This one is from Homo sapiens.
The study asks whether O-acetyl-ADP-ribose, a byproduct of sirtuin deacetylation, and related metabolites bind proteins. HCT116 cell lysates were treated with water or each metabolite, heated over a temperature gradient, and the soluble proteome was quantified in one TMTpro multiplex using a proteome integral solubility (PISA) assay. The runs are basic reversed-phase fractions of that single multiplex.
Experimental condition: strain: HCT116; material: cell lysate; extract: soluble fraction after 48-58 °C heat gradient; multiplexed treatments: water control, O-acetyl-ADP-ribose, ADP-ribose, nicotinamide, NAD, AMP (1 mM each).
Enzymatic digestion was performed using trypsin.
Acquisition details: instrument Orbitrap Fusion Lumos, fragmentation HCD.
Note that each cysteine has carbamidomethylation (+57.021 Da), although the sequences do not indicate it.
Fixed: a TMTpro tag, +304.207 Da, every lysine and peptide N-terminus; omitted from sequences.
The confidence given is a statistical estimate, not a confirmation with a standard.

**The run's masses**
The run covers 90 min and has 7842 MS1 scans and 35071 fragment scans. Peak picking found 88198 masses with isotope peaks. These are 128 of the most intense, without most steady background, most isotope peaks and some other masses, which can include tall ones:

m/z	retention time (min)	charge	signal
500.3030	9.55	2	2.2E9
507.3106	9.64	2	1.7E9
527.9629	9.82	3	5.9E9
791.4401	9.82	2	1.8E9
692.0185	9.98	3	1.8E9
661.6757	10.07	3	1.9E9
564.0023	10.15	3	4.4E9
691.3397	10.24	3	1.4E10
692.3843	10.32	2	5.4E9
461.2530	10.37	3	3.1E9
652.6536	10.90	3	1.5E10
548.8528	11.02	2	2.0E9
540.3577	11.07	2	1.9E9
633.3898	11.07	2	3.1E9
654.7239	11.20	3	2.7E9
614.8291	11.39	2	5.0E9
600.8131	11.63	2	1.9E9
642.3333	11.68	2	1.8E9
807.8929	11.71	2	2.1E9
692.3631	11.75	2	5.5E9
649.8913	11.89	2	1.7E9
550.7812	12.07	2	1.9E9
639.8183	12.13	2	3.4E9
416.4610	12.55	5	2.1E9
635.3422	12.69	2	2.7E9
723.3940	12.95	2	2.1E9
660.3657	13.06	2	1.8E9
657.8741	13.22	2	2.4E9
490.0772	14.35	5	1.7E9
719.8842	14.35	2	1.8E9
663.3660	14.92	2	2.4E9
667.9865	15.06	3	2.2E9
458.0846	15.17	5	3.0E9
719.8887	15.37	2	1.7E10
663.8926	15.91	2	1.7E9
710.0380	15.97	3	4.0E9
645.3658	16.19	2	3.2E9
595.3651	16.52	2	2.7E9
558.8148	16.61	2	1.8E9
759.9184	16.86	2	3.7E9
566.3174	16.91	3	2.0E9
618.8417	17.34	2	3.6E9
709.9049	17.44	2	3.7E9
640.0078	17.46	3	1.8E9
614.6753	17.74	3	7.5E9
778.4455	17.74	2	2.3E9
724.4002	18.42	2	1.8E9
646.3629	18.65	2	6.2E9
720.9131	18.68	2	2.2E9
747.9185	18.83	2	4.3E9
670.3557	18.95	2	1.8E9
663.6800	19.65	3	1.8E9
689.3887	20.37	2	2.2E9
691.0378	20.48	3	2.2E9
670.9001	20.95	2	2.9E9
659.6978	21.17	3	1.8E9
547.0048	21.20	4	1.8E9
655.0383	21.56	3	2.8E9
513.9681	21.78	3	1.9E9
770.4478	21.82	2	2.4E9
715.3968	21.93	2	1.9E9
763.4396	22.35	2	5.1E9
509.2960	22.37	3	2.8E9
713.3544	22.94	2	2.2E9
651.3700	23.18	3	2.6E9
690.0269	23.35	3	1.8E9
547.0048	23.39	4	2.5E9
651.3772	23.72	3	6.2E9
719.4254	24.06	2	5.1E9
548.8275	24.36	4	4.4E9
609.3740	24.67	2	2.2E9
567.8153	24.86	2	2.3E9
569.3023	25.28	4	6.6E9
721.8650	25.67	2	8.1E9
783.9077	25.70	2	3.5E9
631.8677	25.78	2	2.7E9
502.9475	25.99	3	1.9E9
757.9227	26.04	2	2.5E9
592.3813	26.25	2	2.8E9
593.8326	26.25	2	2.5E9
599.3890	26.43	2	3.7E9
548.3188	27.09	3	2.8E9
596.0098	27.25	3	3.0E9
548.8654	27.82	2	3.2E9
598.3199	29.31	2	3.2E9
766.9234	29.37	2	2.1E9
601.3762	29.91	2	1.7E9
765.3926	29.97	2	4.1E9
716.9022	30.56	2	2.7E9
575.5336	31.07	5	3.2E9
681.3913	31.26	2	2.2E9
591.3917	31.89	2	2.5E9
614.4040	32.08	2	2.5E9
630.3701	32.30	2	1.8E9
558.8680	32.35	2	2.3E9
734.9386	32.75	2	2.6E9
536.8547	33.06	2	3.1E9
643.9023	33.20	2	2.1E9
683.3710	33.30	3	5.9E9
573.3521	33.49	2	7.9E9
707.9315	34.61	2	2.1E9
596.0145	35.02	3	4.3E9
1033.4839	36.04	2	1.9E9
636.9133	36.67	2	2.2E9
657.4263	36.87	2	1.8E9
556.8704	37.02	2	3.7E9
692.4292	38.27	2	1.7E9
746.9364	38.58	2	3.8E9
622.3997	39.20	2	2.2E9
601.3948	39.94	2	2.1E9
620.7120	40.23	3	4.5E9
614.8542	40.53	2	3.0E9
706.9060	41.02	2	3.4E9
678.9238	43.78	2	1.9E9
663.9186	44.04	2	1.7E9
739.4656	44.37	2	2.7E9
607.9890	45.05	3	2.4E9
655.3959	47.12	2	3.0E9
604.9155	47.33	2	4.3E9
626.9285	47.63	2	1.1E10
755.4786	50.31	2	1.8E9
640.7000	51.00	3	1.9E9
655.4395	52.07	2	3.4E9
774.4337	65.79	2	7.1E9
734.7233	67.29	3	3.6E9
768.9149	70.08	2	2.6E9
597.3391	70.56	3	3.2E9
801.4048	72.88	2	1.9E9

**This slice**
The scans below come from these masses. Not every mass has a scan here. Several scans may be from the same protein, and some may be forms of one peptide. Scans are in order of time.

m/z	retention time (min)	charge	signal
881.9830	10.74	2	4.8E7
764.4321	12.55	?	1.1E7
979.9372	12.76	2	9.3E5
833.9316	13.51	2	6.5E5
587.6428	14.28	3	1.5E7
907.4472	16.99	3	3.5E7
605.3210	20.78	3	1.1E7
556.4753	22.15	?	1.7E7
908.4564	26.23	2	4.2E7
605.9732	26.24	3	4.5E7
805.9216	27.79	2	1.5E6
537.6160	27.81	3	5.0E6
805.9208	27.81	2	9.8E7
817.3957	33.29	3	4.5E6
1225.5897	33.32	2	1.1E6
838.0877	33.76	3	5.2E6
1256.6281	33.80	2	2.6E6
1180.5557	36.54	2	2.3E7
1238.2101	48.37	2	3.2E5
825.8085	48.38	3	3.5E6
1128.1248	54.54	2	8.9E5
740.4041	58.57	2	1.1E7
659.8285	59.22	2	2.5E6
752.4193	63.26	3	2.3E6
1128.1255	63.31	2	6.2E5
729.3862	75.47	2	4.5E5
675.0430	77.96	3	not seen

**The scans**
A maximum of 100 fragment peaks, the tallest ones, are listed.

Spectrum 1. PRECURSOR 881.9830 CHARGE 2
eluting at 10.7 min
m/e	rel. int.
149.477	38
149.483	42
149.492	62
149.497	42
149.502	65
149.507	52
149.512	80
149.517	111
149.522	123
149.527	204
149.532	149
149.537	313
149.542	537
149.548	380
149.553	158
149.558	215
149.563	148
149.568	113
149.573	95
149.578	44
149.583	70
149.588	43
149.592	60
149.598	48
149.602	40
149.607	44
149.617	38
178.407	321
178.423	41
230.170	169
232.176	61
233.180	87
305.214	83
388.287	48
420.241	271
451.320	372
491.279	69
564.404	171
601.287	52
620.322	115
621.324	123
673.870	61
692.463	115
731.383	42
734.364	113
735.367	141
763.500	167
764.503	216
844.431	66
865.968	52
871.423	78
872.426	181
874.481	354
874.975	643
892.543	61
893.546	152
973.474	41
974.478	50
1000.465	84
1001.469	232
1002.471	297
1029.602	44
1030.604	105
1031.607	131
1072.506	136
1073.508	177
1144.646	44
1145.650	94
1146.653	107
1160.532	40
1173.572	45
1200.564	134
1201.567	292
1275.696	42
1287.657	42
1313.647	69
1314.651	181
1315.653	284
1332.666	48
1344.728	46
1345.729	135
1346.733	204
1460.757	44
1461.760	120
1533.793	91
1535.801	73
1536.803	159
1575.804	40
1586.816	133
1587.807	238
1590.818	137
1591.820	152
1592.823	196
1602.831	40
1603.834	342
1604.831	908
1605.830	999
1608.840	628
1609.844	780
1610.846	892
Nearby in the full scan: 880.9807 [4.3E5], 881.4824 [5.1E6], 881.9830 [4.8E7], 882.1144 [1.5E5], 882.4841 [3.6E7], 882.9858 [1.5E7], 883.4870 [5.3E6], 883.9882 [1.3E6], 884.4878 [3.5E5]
Ions assigned: 451.320 -> y1 | 564.404 -> y2 | 692.463 -> y3 | 763.500 -> y4 | 892.543 -> y5 | 1029.602 -> y6 | 420.241 -> b1 | 491.279 -> b2 | 620.322 -> b3 | 734.364 -> b4 | 871.423 -> b5 | 1000.465 -> b6 | 305.214 -> whole tag
What it could be: {"DAENHEAQLK": "90%"}

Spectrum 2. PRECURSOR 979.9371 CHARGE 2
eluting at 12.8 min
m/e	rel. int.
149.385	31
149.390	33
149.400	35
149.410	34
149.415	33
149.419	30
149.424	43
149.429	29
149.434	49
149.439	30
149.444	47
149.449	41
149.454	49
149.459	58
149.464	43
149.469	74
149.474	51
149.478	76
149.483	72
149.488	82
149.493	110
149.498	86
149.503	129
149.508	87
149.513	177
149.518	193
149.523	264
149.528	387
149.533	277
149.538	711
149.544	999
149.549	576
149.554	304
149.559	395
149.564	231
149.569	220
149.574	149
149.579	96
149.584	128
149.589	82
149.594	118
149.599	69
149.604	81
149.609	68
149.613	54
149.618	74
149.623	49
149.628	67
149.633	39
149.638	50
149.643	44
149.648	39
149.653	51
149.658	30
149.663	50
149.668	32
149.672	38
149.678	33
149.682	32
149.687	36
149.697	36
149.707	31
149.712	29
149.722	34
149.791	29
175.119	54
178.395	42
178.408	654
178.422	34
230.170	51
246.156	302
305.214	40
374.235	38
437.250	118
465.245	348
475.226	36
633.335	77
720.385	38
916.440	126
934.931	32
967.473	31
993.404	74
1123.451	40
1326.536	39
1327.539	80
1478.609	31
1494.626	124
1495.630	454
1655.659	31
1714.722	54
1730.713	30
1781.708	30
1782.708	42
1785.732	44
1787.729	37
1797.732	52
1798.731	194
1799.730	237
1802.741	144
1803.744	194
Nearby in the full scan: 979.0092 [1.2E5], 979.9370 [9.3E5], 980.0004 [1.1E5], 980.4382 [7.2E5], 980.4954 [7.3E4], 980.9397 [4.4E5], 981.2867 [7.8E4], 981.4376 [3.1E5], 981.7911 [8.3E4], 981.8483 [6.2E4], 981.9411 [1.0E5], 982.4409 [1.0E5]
Ions assigned: 175.119 -> y1 | 246.156 -> y2 | 475.226 -> y4 | 993.404 -> y9 | 1326.536 -> y12 | 1494.626 -> y14 | 465.245 -> b1 | 633.335 -> b3 | 437.250 -> a1 | 305.214 -> whole tag
What it could be: {"CPAGFEGATCENDAR": "90%"}

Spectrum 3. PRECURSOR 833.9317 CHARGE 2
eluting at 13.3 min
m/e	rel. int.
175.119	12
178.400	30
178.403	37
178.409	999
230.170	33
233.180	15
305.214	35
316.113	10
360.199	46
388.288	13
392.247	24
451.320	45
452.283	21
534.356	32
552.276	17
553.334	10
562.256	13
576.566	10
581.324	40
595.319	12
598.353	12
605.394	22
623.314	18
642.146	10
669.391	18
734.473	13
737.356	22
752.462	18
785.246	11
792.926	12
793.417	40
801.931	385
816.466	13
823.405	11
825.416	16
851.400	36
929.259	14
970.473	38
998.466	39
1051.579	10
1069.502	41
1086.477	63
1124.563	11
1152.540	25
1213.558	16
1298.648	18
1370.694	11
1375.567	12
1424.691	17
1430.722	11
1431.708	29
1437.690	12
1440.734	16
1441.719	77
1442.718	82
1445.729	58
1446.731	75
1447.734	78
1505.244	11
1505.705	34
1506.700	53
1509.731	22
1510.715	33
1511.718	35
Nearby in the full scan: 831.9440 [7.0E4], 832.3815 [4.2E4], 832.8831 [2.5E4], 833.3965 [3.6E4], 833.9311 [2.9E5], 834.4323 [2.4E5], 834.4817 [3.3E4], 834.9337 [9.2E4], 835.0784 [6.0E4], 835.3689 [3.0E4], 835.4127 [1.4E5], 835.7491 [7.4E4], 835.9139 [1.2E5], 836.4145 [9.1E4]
Ions assigned: 451.320 -> y1 | 598.353 -> y2 | 669.391 -> y3 | 816.466 -> y4 | 392.247 -> b1 | 552.276 -> b2 | 623.314 -> b3 | 737.356 -> b4 | 851.400 -> b5 | 998.466 -> b6 | 1069.502 -> b7 | 534.356 -> y2-CH4SO | 581.324 -> y2-NH3 | 605.394 -> y3-CH4SO | 752.462 -> y4-CH4SO | 1051.579 -> y7-CH4SO | 1152.540 -> b8-CH4SO | 595.319 -> a3 | 823.405 -> a5 | 970.473 -> a6 | 801.931 -> precursor-CH4SO++ | 825.416 -> precursor-NH3++ | 305.214 -> whole tag
What it could be: {"SCANNFAM[Oxidation]K": "90%"}

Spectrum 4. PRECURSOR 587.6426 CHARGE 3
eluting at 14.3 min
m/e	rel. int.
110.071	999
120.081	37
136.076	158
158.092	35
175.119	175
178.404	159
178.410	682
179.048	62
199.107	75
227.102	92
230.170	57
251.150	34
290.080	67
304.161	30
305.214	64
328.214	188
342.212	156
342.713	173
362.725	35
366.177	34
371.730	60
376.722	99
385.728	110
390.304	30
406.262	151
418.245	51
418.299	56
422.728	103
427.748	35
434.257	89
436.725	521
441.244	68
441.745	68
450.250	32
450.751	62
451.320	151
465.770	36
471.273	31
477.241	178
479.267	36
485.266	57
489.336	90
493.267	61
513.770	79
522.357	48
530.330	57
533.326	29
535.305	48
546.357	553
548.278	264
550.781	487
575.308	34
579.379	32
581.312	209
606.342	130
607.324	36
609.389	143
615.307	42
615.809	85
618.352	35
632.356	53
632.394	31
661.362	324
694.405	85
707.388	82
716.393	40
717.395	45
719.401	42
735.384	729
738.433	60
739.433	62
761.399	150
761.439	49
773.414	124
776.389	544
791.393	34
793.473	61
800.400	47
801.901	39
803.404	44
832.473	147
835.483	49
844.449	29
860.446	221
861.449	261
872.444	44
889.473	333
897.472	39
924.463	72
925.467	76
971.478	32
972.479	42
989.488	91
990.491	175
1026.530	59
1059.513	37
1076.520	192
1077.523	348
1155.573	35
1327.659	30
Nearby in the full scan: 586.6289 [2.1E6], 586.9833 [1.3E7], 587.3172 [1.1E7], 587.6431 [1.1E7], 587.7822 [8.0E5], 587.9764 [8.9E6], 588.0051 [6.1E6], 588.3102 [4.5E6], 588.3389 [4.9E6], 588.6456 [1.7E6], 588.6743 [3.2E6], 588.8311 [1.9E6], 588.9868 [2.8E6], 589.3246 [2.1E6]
Ions assigned: 175.119 -> y1 | 477.241 -> y5 | 548.278 -> y6 | 661.362 -> y7 | 776.389 -> y8 | 889.473 -> y9 | 1026.530 -> y10 | 513.770 -> y10++ | 1155.573 -> y11 | 1327.659 -> y13 | 434.257 -> b1 | 535.305 -> b2 | 606.342 -> b3 | 735.384 -> b4 | 872.444 -> b5 | 436.725 -> b5++ | 493.267 -> b6++ | 550.781 -> b7++ | 607.324 -> b8++ | 158.092 -> y1-NH3 | 406.262 -> a1 | 707.388 -> a4 | 844.449 -> a5 | 251.150 -> HL internal | 366.177 -> HLD internal | 110.071 -> imm(H) | 305.214 -> whole tag
What it could be: {"ETAEHLDLAGASSR": "99%"}

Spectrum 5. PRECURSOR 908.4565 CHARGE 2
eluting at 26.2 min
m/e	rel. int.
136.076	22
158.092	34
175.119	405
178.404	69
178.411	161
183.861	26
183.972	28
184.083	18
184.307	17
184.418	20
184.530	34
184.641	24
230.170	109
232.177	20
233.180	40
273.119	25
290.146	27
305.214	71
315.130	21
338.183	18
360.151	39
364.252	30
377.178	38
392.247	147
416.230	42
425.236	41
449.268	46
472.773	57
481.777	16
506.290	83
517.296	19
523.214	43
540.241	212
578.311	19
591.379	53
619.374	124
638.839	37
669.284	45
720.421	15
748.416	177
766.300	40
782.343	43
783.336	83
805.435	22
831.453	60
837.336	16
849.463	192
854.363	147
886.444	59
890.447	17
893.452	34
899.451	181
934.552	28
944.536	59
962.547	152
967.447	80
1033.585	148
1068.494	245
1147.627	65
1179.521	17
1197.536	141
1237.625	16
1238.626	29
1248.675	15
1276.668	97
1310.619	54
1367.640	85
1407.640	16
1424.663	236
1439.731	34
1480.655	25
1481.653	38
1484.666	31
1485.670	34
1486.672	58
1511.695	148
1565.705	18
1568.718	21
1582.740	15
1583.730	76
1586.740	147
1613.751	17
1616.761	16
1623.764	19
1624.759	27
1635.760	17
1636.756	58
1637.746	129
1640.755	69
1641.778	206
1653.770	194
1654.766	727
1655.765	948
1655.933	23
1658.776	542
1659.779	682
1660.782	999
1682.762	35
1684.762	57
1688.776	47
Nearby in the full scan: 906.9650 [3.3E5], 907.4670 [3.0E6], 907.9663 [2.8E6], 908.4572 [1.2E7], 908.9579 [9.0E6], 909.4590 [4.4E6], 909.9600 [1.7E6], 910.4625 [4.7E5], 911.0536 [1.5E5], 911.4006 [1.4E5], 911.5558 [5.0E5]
Ions assigned: 175.119 -> y1 | 290.146 -> y2 | 377.178 -> y3 | 540.241 -> y4 | 669.284 -> y5 | 854.363 -> y7 | 967.447 -> y8 | 1068.494 -> y9 | 1197.536 -> y10 | 1310.619 -> y11 | 1367.640 -> y12 | 1424.663 -> y13 | 392.247 -> b1 | 449.268 -> b2 | 506.290 -> b3 | 619.374 -> b4 | 748.416 -> b5 | 849.463 -> b6 | 962.547 -> b7 | 1033.585 -> b8 | 1147.627 -> b9 | 1276.668 -> b10 | 1439.731 -> b11 | 1641.778 -> b13 | 158.092 -> y1-NH3 | 273.119 -> y2-NH3 | 360.151 -> y3-NH3 | 523.214 -> y4-NH3 | 766.300 -> y6-NH3 | 837.336 -> y7-NH3 | 1179.521 -> y10-H2O | 1407.640 -> y13-NH3 | 831.453 -> b6-H2O | 944.536 -> b7-H2O | 1624.759 -> b13-NH3 | 364.252 -> a1 | 591.379 -> a4 | 720.421 -> a5 | 934.552 -> a7 | 1248.675 -> a10 | 899.451 -> precursor-H2O++ | 315.130 -> ANE internal | 136.076 -> imm(Y) | 305.214 -> whole tag
What it could be: {"SGGIETIANEYSDR": "99%"}

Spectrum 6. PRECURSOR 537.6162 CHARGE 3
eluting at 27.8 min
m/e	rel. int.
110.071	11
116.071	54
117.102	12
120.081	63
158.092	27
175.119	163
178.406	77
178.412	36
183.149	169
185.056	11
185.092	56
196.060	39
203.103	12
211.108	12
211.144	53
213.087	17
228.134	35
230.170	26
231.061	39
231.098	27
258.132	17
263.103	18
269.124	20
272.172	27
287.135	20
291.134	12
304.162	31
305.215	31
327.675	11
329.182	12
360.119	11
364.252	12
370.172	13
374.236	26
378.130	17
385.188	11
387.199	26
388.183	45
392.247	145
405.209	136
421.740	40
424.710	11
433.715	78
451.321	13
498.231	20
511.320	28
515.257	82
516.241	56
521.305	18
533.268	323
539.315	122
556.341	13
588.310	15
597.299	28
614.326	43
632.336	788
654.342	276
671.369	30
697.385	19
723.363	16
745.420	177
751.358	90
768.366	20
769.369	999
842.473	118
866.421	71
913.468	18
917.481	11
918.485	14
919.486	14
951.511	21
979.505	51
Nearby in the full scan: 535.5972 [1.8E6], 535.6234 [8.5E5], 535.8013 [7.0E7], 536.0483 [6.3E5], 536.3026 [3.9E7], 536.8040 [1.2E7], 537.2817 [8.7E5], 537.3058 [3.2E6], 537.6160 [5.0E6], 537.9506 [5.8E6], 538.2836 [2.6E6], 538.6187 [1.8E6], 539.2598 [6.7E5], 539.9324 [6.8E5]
Ions assigned: 175.119 -> y1 | 304.162 -> y2 | 405.209 -> y3 | 533.268 -> y4 | 632.336 -> y5 | 745.420 -> y6 | 842.473 -> y7 | 421.740 -> y7++ | 392.247 -> b1 | 539.315 -> b2 | 654.342 -> b3 | 769.369 -> b4 | 866.421 -> b5 | 979.505 -> b6 | 158.092 -> y1-NH3 | 287.135 -> y2-NH3 | 387.199 -> y3-H2O | 388.183 -> y3-NH3 | 515.257 -> y4-H2O | 516.241 -> y4-NH3 | 258.132 -> y4-H2O++ | 614.326 -> y5-H2O | 521.305 -> b2-H2O | 751.358 -> b4-H2O | 364.252 -> a1 | 511.320 -> a2 | 951.511 -> a6 | 183.149 -> PI-CO internal | 185.092 -> DP-CO internal | 203.103 -> TE-CO internal | 211.144 -> PI internal | 213.087 -> DP internal | 228.134 -> VQ internal | 231.061 -> DD internal | 231.098 -> TE internal | 263.103 -> FD internal | 329.182 -> VQT internal | 378.130 -> FDD internal | 120.081 -> imm(F) | 305.215 -> whole tag
What it could be: {"SFDDPIVQTER": "99%"}

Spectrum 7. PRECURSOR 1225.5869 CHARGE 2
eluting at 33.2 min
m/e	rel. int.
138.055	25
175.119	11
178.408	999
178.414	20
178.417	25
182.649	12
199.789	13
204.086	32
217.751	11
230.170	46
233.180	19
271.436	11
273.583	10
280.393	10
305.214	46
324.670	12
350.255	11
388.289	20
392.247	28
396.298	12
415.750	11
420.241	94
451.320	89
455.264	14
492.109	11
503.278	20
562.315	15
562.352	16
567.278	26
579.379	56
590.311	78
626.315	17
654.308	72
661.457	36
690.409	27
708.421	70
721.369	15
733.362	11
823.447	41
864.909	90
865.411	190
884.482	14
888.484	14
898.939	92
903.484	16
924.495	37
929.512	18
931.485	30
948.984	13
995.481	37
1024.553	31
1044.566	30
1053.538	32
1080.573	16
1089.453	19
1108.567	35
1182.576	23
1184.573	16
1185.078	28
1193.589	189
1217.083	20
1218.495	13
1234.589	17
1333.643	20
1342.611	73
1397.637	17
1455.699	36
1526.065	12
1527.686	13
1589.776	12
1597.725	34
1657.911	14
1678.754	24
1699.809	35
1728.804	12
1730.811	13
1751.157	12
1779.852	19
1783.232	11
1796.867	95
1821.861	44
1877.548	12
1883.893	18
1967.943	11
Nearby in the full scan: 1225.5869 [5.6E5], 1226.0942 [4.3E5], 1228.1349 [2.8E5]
Ions assigned: 451.320 -> y1 | 579.379 -> y2 | 708.421 -> y3 | 823.447 -> y4 | 924.495 -> y5 | 1053.538 -> y6 | 1182.576 -> y7 | 1342.611 -> y8 | 1455.699 -> y9 | 1699.809 -> y11 | 1796.867 -> y12 | 898.939 -> y12++ | 1883.893 -> y13 | 420.241 -> b1 | 567.278 -> b2 | 654.308 -> b3 | 995.481 -> b6 | 1108.567 -> b7 | 1397.637 -> b9 | 562.352 -> y2-NH3 | 690.409 -> y3-H2O | 1779.852 -> y12-NH3 | 503.278 -> b2-CH4SO | 590.311 -> b3-CH4SO | 931.485 -> b6-CH4SO | 1044.566 -> b7-CH4SO | 1333.643 -> b9-CH4SO | 1678.754 -> b12-CH4SO | 392.247 -> a1 | 626.315 -> a3 | 1080.573 -> a7 | 1193.589 -> precursor-CH4SO++ | 1217.083 -> precursor-NH3++ | 455.264 -> PPFI internal | 305.214 -> whole tag
What it could be: {"DM[Oxidation]SPPFICEETDEQK": "99%"}

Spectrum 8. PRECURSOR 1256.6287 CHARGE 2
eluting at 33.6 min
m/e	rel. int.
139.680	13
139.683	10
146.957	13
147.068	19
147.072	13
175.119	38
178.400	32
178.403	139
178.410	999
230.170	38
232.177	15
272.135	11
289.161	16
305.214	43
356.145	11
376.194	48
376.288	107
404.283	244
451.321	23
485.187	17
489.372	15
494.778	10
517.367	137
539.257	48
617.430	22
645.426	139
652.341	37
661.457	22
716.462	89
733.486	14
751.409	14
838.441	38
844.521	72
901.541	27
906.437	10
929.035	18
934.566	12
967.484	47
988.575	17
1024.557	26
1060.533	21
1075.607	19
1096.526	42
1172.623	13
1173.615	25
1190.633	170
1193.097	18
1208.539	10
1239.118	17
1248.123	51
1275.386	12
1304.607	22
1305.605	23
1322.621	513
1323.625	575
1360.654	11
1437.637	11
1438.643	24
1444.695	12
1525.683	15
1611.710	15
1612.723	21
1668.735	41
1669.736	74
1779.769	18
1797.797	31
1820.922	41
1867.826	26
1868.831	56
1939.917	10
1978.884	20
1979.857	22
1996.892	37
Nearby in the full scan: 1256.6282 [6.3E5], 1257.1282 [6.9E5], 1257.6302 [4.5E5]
Ions assigned: 175.119 -> y1 | 289.161 -> y2 | 376.194 -> y3 | 539.257 -> y4 | 652.341 -> y5 | 751.409 -> y6 | 838.441 -> y7 | 967.484 -> y8 | 1096.526 -> y9 | 1322.621 -> y11 | 1437.637 -> y12 | 1611.710 -> y14 | 1668.735 -> y15 | 1867.826 -> y17 | 404.283 -> b1 | 517.367 -> b2 | 645.426 -> b3 | 716.462 -> b4 | 844.521 -> b5 | 901.541 -> b6 | 988.575 -> b7 | 1075.607 -> b8 | 1190.633 -> b9 | 272.135 -> y2-NH3 | 1208.539 -> y10-NH3 | 1304.607 -> y11-H2O | 1305.605 -> y11-NH3 | 1779.769 -> y16-NH3 | 1172.623 -> b9-H2O | 1173.615 -> b9-NH3 | 376.288 -> a1 | 489.372 -> a2 | 617.430 -> a3 | 1248.123 -> precursor-NH3++ | 356.145 -> PEE internal | 485.187 -> PEEE internal | 305.214 -> whole tag | 1323.625 -> y11 13C | 1612.723 -> y14 13C | 1669.736 -> y15 13C | 1868.831 -> y17 13C
What it could be: {"VLQAQGSSDPEEESVLYSNR": "99%"}

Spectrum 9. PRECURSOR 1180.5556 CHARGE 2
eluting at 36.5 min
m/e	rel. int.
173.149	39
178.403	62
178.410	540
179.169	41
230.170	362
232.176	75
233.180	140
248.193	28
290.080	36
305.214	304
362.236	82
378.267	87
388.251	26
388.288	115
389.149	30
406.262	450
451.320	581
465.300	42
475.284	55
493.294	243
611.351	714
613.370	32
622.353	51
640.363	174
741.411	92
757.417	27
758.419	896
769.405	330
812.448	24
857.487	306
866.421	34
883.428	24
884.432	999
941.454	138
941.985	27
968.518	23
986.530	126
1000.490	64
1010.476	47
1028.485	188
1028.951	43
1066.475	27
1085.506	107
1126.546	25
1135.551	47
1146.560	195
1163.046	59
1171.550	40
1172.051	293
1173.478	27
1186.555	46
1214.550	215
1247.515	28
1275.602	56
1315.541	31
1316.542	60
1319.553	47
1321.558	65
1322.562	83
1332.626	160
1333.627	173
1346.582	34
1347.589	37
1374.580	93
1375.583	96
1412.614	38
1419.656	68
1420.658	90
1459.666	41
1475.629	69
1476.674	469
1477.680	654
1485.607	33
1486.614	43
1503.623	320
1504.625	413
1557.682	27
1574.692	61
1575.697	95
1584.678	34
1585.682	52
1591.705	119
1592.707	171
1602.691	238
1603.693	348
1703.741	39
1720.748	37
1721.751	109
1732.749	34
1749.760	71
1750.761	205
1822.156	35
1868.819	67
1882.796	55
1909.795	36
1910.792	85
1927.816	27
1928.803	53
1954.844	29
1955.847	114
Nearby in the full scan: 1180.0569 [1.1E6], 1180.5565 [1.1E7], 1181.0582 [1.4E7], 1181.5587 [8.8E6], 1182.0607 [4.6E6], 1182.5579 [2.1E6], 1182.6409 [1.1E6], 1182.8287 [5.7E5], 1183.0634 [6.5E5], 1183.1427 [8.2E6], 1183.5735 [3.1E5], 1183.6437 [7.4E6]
Ions assigned: 451.320 -> y1 | 611.351 -> y2 | 758.419 -> y3 | 857.487 -> y4 | 986.530 -> y5 | 1146.560 -> y6 | 1275.602 -> y7 | 1332.626 -> y8 | 1419.656 -> y9 | 1476.674 -> y10 | 1591.705 -> y11 | 1720.748 -> y12 | 1954.844 -> y14 | 406.262 -> b1 | 493.294 -> b2 | 640.363 -> b3 | 769.405 -> b4 | 884.432 -> b5 | 941.454 -> b6 | 1028.485 -> b7 | 1085.506 -> b8 | 1214.550 -> b9 | 1374.580 -> b10 | 1503.623 -> b11 | 1602.691 -> b12 | 1749.760 -> b13 | 1909.795 -> b14 | 968.518 -> y5-H2O | 1574.692 -> y11-NH3 | 475.284 -> b2-H2O | 622.353 -> b3-H2O | 866.421 -> b5-H2O | 1010.476 -> b7-H2O | 1485.607 -> b11-H2O | 1584.678 -> b12-H2O | 378.267 -> a1 | 465.300 -> a2 | 741.411 -> a4 | 1000.490 -> a7 | 1186.555 -> a9 | 1346.582 -> a10 | 1475.629 -> a11 | 1171.550 -> precursor-H2O++ | 1172.051 -> precursor-NH3++ | 290.080 -> EC internal | 389.149 -> CEV internal | 305.214 -> whole tag | 1333.627 -> y8 13C | 1347.589 -> a10 13C | 1375.583 -> b10 13C | 1420.658 -> y9 13C | 1477.680 -> y10 13C | 1486.614 -> b11-H2O 13C | 1504.625 -> b11 13C | 1575.697 -> y11-NH3 13C | 1585.682 -> b12-H2O 13C | 1592.707 -> y11 13C | 1603.693 -> b12 13C
What it could be: {"TSFEDGSGECEVFCK": "99%"}

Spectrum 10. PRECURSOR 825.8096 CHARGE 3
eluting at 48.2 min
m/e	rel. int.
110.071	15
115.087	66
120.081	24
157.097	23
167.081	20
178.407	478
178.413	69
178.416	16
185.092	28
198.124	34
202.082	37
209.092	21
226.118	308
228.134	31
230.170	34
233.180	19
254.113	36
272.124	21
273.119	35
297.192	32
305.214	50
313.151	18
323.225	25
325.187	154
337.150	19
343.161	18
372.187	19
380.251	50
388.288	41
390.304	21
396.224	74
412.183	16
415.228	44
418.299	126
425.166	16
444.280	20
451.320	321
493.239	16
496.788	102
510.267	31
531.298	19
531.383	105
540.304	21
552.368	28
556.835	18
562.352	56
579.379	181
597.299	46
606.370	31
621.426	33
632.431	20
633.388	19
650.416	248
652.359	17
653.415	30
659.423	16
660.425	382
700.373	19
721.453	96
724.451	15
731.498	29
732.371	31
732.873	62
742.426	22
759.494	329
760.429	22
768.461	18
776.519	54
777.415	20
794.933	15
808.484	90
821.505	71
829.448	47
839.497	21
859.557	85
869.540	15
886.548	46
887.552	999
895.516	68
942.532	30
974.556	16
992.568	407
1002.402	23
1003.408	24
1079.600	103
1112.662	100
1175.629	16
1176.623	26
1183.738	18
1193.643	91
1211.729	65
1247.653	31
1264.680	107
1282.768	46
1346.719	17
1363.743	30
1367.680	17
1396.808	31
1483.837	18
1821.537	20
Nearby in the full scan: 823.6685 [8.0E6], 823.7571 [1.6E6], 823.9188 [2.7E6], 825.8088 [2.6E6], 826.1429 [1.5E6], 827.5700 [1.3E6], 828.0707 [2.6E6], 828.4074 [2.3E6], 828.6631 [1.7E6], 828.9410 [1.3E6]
Ions assigned: 451.320 -> y1 | 579.379 -> y2 | 650.416 -> y3 | 721.453 -> y4 | 808.484 -> y5 | 895.516 -> y6 | 992.568 -> y7 | 496.788 -> y7++ | 1079.600 -> y8 | 540.304 -> y8++ | 1193.643 -> y9 | 1264.680 -> y10 | 1363.743 -> y11 | 794.933 -> y13++ | 418.299 -> b1 | 531.383 -> b2 | 660.425 -> b3 | 759.494 -> b4 | 887.552 -> b5 | 1112.662 -> b7 | 1211.729 -> b8 | 1282.768 -> b9 | 1396.808 -> b10 | 1483.837 -> b11 | 562.352 -> y2-NH3 | 633.388 -> y3-NH3 | 974.556 -> y7-H2O | 531.298 -> y8-H2O++ | 1175.629 -> y9-H2O | 1176.623 -> y9-NH3 | 1247.653 -> y10-NH3 | 1346.719 -> y11-NH3 | 869.540 -> b5-H2O | 390.304 -> a1 | 632.431 -> a3 | 731.498 -> a4 | 859.557 -> a5 | 1183.738 -> a8 | 157.097 -> SP-CO internal | 167.081 -> SP-H2O internal | 185.092 -> SP internal | 198.124 -> QP-CO internal | 202.082 -> NS internal | 226.118 -> QP internal | 228.134 -> VQ internal | 254.113 -> SPS-H2O internal | 272.124 -> SPS internal | 273.119 -> ANS internal | 325.187 -> VQP internal | 343.161 -> PSSA internal | 372.187 -> VANS internal | 396.224 -> PQVA internal | 510.267 -> PQVAN internal | 597.299 -> PQVANS internal | 305.214 -> whole tag
What it could be: {"LLEVQPQVANSPSSAAQK": "99%"}

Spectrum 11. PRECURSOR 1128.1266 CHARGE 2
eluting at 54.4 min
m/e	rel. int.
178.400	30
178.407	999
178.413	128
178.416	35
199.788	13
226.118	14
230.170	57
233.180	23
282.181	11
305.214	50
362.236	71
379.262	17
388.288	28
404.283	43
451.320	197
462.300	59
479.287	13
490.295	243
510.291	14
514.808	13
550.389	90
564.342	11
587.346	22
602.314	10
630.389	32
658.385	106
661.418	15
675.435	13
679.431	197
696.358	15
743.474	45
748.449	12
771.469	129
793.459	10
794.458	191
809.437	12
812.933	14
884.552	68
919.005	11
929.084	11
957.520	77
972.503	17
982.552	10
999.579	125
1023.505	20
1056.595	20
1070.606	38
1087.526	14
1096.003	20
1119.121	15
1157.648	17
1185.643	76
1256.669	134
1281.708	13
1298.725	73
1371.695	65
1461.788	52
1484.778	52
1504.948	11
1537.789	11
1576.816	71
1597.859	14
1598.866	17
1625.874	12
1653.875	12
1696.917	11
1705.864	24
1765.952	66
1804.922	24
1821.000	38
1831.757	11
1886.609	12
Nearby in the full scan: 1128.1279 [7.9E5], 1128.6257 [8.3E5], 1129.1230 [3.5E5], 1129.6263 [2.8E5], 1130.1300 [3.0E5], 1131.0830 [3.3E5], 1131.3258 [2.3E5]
Ions assigned: 451.320 -> y1 | 550.389 -> y2 | 679.431 -> y3 | 794.458 -> y4 | 957.520 -> y5 | 1070.606 -> y6 | 1256.669 -> y8 | 1371.695 -> y9 | 1484.778 -> y10 | 1597.859 -> y11 | 1765.952 -> y13 | 362.236 -> b1 | 490.295 -> b2 | 587.346 -> b3 | 658.385 -> b4 | 771.469 -> b5 | 884.552 -> b6 | 999.579 -> b7 | 1056.595 -> b8 | 1185.643 -> b9 | 1298.725 -> b10 | 1461.788 -> b11 | 1576.816 -> b12 | 1705.864 -> b13 | 1804.922 -> b14 | 661.418 -> y3-H2O | 982.552 -> b7-NH3 | 1281.708 -> b10-NH3 | 462.300 -> a2 | 630.389 -> a4 | 743.474 -> a5 | 1157.648 -> a9 | 1119.121 -> precursor-H2O++ | 226.118 -> QP internal | 282.181 -> PAI internal | 510.291 -> PAIID internal | 305.214 -> whole tag | 1598.866 -> y11 13C
What it could be: {"GQPAIIDGELYN[Deamidated]EVK": "99%"}

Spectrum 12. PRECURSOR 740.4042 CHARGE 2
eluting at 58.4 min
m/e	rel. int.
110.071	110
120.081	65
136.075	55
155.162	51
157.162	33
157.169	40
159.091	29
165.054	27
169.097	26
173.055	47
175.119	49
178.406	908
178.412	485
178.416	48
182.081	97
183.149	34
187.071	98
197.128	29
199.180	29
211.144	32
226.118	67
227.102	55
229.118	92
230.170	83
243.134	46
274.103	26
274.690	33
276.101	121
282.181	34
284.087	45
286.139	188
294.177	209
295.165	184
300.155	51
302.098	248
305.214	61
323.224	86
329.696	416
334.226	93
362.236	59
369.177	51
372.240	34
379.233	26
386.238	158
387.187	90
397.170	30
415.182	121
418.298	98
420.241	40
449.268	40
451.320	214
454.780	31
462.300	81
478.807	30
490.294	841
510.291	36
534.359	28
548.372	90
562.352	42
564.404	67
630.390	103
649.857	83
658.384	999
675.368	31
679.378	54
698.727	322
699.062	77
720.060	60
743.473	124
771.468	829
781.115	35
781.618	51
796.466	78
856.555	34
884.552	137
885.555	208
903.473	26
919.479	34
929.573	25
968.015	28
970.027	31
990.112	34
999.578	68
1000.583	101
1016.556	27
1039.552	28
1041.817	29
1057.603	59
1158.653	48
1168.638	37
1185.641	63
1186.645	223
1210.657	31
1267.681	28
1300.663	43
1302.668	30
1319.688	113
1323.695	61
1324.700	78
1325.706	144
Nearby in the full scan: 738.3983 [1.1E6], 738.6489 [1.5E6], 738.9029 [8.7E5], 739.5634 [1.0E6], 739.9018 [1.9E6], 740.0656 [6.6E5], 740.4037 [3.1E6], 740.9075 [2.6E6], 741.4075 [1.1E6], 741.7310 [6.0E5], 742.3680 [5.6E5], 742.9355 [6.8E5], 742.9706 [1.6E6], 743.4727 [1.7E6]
Compared with scan 11, the neutral mass is about 775.44 Da lighter. Recurring here: that scan's b1, b2, b4, b5, b6, b7 and b9. Moved by the same mass: that scan's y5 to 182.081 (y1 here), y6 to 295.165 (y2 here).
Ions assigned: 182.081 -> y1 | 295.165 -> y2 | 362.236 -> b1 | 490.294 -> b2 | 658.384 -> b4 | 771.468 -> b5 | 884.552 -> b6 | 999.578 -> b7 | 1185.641 -> b9 | 462.300 -> a2 | 630.390 -> a4 | 743.473 -> a5 | 856.555 -> a6 | 282.181 -> PAI internal | 284.087 -> DGE-H2O internal | 286.139 -> IDG internal | 300.155 -> GEL internal | 302.098 -> DGE internal | 415.182 -> IDGE internal | 510.291 -> PAIID internal | 136.075 -> imm(Y) | 305.214 -> whole tag
What it could be: {"GQPAIIDGELY": "99%"}

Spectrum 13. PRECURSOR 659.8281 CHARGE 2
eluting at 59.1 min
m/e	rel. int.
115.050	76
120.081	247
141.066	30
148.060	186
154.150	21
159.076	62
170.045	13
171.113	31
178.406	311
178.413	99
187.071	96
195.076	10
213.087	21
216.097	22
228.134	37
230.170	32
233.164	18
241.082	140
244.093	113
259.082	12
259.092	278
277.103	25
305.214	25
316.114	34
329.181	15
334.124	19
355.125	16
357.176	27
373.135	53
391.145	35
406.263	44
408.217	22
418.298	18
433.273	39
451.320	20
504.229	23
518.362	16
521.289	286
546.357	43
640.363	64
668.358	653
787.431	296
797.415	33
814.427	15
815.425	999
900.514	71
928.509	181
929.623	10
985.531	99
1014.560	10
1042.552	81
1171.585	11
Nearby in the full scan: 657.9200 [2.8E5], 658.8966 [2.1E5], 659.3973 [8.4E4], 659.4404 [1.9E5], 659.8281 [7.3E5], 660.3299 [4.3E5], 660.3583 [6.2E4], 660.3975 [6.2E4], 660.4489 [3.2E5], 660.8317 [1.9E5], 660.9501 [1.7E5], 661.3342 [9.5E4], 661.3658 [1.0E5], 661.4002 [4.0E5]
Ions assigned: 148.060 -> y1 | 277.103 -> y2 | 334.124 -> y3 | 391.145 -> y4 | 504.229 -> y5 | 406.263 -> b1 | 521.289 -> b2 | 668.358 -> b3 | 815.425 -> b4 | 928.509 -> b5 | 985.531 -> b6 | 1042.552 -> b7 | 1171.585 -> b8 | 259.092 -> y2-H2O | 316.114 -> y3-H2O | 373.135 -> y4-H2O | 797.415 -> b4-H2O | 640.363 -> a3 | 787.431 -> a4 | 900.514 -> a5 | 1014.560 -> a7 | 115.050 -> GG internal | 159.076 -> GE-CO internal | 171.113 -> IG internal | 187.071 -> GE internal | 228.134 -> IGG internal | 244.093 -> GGE internal | 357.176 -> IGGE internal | 120.081 -> imm(F) | 305.214 -> whole tag
What it could be: {"TDFFIGGEE": "99%"}

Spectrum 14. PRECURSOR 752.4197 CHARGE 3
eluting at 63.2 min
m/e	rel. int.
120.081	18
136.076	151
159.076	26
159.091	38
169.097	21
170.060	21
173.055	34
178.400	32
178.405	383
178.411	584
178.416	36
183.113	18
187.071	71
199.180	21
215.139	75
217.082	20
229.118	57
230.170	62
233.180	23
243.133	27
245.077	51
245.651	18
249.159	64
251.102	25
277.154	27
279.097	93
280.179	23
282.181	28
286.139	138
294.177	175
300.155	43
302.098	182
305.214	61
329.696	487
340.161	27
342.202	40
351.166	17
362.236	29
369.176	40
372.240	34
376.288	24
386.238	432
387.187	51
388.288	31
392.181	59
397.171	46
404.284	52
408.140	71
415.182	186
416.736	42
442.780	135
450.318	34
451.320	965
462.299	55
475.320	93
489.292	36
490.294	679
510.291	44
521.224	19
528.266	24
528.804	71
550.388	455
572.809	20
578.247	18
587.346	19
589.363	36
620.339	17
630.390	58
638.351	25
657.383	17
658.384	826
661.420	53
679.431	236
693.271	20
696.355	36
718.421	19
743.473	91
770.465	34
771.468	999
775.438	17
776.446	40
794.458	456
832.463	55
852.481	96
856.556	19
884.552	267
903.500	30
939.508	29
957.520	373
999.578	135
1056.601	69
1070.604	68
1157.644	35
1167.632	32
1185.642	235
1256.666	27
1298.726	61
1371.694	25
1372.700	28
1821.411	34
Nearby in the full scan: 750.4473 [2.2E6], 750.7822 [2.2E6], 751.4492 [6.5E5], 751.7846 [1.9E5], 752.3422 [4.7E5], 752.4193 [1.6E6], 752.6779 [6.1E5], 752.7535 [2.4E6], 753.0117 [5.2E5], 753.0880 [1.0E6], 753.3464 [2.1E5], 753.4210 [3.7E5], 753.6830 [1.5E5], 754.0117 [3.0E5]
The same neutral mass as scan 11, at another charge, but 9 min later. Recurring here: that scan's y1, y2, y3, y4, y5, y6, y8 and y9.
Ions assigned: 451.320 -> y1 | 550.388 -> y2 | 679.431 -> y3 | 794.458 -> y4 | 957.520 -> y5 | 1070.604 -> y6 | 1256.666 -> y8 | 1371.694 -> y9 | 362.236 -> b1 | 490.294 -> b2 | 587.346 -> b3 | 658.384 -> b4 | 771.468 -> b5 | 884.552 -> b6 | 999.578 -> b7 | 1056.601 -> b8 | 1185.642 -> b9 | 1298.726 -> b10 | 661.420 -> y3-H2O | 776.446 -> y4-H2O | 939.508 -> y5-H2O | 1167.632 -> b9-H2O | 462.299 -> a2 | 630.390 -> a4 | 743.473 -> a5 | 856.556 -> a6 | 1157.644 -> a9 | 159.076 -> GE-CO internal | 169.097 -> PA internal | 173.055 -> DG internal | 187.071 -> GE internal | 215.139 -> EL-CO internal | 217.082 -> N[Deamidated]E-CO internal | 229.118 -> ID internal | 243.133 -> EL internal | 245.077 -> N[Deamidated]E internal | 249.159 -> LY-CO internal | 251.102 -> YN[Deamidated]-CO internal | 277.154 -> LY internal | 279.097 -> YN[Deamidated] internal | 282.181 -> PAI internal | 286.139 -> IDG internal | 300.155 -> GEL internal | 302.098 -> DGE internal | 342.202 -> IID internal | 392.181 -> LYN[Deamidated] internal | 408.140 -> YN[Deamidated]E internal | 415.182 -> IDGE internal | 510.291 -> PAIID internal | 521.224 -> ELYN[Deamidated] internal | 136.076 -> imm(Y) | 305.214 -> whole tag | 1372.700 -> y9 13C
What it could be: {"GQPAIIDGELYN[Deamidated]EVK": "99%"}

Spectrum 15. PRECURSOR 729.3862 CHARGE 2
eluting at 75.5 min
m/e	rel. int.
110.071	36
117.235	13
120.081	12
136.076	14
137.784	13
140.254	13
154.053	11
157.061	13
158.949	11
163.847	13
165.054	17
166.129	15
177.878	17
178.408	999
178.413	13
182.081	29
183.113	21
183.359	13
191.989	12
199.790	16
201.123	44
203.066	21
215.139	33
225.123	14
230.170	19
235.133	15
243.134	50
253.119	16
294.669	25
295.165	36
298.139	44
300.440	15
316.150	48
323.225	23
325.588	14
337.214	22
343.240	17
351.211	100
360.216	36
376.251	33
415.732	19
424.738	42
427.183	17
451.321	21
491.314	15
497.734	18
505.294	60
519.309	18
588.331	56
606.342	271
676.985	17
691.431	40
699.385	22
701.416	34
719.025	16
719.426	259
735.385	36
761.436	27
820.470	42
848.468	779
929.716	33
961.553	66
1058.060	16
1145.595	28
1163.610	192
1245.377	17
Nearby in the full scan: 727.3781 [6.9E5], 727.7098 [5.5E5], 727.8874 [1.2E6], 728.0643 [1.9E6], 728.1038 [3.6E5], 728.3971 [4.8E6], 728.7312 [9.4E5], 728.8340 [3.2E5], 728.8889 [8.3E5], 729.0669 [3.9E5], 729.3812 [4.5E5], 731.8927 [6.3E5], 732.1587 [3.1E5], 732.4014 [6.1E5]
Ions assigned: 182.081 -> y1 | 295.165 -> y2 | 376.251 -> b1 | 505.294 -> b2 | 606.342 -> b3 | 719.426 -> b4 | 848.468 -> b5 | 961.553 -> b6 | 1163.610 -> b8 | 588.331 -> b3-H2O | 701.416 -> b4-H2O | 1145.595 -> b8-H2O | 691.431 -> a4 | 820.470 -> a5 | 183.113 -> LS-H2O internal | 201.123 -> LS internal | 203.066 -> SD internal | 215.139 -> TL internal | 225.123 -> LE-H2O internal | 243.134 -> LE internal | 298.139 -> LSD-H2O internal | 316.150 -> LSD internal | 136.076 -> imm(Y)
What it could be: {"AETLELSDLY": "99%"}

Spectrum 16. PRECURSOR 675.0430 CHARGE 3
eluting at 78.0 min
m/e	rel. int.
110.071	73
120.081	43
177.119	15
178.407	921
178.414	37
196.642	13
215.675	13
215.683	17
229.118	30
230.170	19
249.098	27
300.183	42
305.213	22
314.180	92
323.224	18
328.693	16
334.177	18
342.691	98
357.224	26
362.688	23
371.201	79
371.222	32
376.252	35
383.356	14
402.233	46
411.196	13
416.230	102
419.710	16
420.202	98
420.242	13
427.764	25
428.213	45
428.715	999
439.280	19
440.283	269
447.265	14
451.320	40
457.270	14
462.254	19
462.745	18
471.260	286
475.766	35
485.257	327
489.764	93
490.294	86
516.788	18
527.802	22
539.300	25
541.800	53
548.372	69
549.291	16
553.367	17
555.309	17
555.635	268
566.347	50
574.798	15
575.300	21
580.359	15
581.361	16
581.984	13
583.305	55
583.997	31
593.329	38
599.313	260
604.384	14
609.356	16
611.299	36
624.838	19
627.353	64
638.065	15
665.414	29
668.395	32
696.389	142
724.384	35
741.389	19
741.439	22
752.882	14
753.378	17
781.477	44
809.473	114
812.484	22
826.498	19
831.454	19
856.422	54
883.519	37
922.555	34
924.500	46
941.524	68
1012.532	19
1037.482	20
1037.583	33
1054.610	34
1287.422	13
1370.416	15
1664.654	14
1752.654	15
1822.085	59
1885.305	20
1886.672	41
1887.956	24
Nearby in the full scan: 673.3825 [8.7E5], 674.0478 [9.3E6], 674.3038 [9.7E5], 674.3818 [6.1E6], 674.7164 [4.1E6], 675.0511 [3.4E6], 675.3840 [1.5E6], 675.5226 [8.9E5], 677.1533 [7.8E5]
Ions assigned: 451.320 -> y1 | 485.257 -> y5++ | 541.800 -> y6++ | 581.361 -> b2 | 781.477 -> b4 | 941.524 -> b5 | 1054.610 -> b6 | 553.367 -> a2 | 305.213 -> whole tag
What it could be: {"IYLSCLEELM[Oxidation]K": "85%", "another sequence or form": "15%"}

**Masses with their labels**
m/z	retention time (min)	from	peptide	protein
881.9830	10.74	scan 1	DAENHEAQLK	NUDC
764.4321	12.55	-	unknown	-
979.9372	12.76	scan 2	CPAGFEGATCENDAR	NOTCH1
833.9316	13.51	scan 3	SCANNFAM[Oxidation]K	POLE3
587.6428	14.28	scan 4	ETAEHLDLAGASSR	PPFIBP1
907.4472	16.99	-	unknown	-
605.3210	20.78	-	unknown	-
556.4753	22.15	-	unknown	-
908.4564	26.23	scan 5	SGGIETIANEYSDR	HSPA4L
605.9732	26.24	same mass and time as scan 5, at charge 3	SGGIETIANEYSDR	HSPA4L
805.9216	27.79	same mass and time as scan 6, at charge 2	SFDDPIVQTER	HSPA4L
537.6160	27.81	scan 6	SFDDPIVQTER	HSPA4L
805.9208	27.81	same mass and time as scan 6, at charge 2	SFDDPIVQTER	HSPA4L
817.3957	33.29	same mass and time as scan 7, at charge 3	DM[Oxidation]SPPFICEETDEQK	EHBP1
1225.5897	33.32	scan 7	DM[Oxidation]SPPFICEETDEQK	EHBP1
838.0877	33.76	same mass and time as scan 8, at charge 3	VLQAQGSSDPEEESVLYSNR	TOMM34
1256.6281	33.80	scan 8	VLQAQGSSDPEEESVLYSNR	TOMM34
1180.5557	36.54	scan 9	TSFEDGSGECEVFCK	HSPA4L
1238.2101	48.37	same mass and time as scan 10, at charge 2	LLEVQPQVANSPSSAAQK	EHBP1
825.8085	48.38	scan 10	LLEVQPQVANSPSSAAQK	EHBP1
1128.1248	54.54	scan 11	GQPAIIDGELYN[Deamidated]EVK	NUDC
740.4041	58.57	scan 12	GQPAIIDGELY	NUDC
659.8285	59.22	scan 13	TDFFIGGEE	NUDC
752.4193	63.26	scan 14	GQPAIIDGELYN[Deamidated]EVK	NUDC
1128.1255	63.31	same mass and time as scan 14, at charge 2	GQPAIIDGELYN[Deamidated]EVK	NUDC
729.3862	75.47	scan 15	AETLELSDLY	EHBP1
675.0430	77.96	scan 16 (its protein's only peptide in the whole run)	IYLSCLEELM[Oxidation]K	TRIP13 (rests on one peptide)

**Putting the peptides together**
- Scans 1, 11, 12, 13 and 14: 4 peptides of Nuclear migration protein nudC (NUDC, Q9Y266). These scans cover residues 40-48, 124-133 and 213-227 of its 331 residues.
- Scans 5, 6 and 9: 3 peptides of Heat shock 70 kDa protein 4L (HSPA4L, O95757). These scans cover residues 20-33, 74-84 and 408-422 of its 839 residues.
- Scans 7, 10 and 15: 3 peptides of EH domain-binding protein 1 (EHBP1, Q8NDI1). These scans cover residues 692-701, 708-722 and 954-971 of its 1231 residues.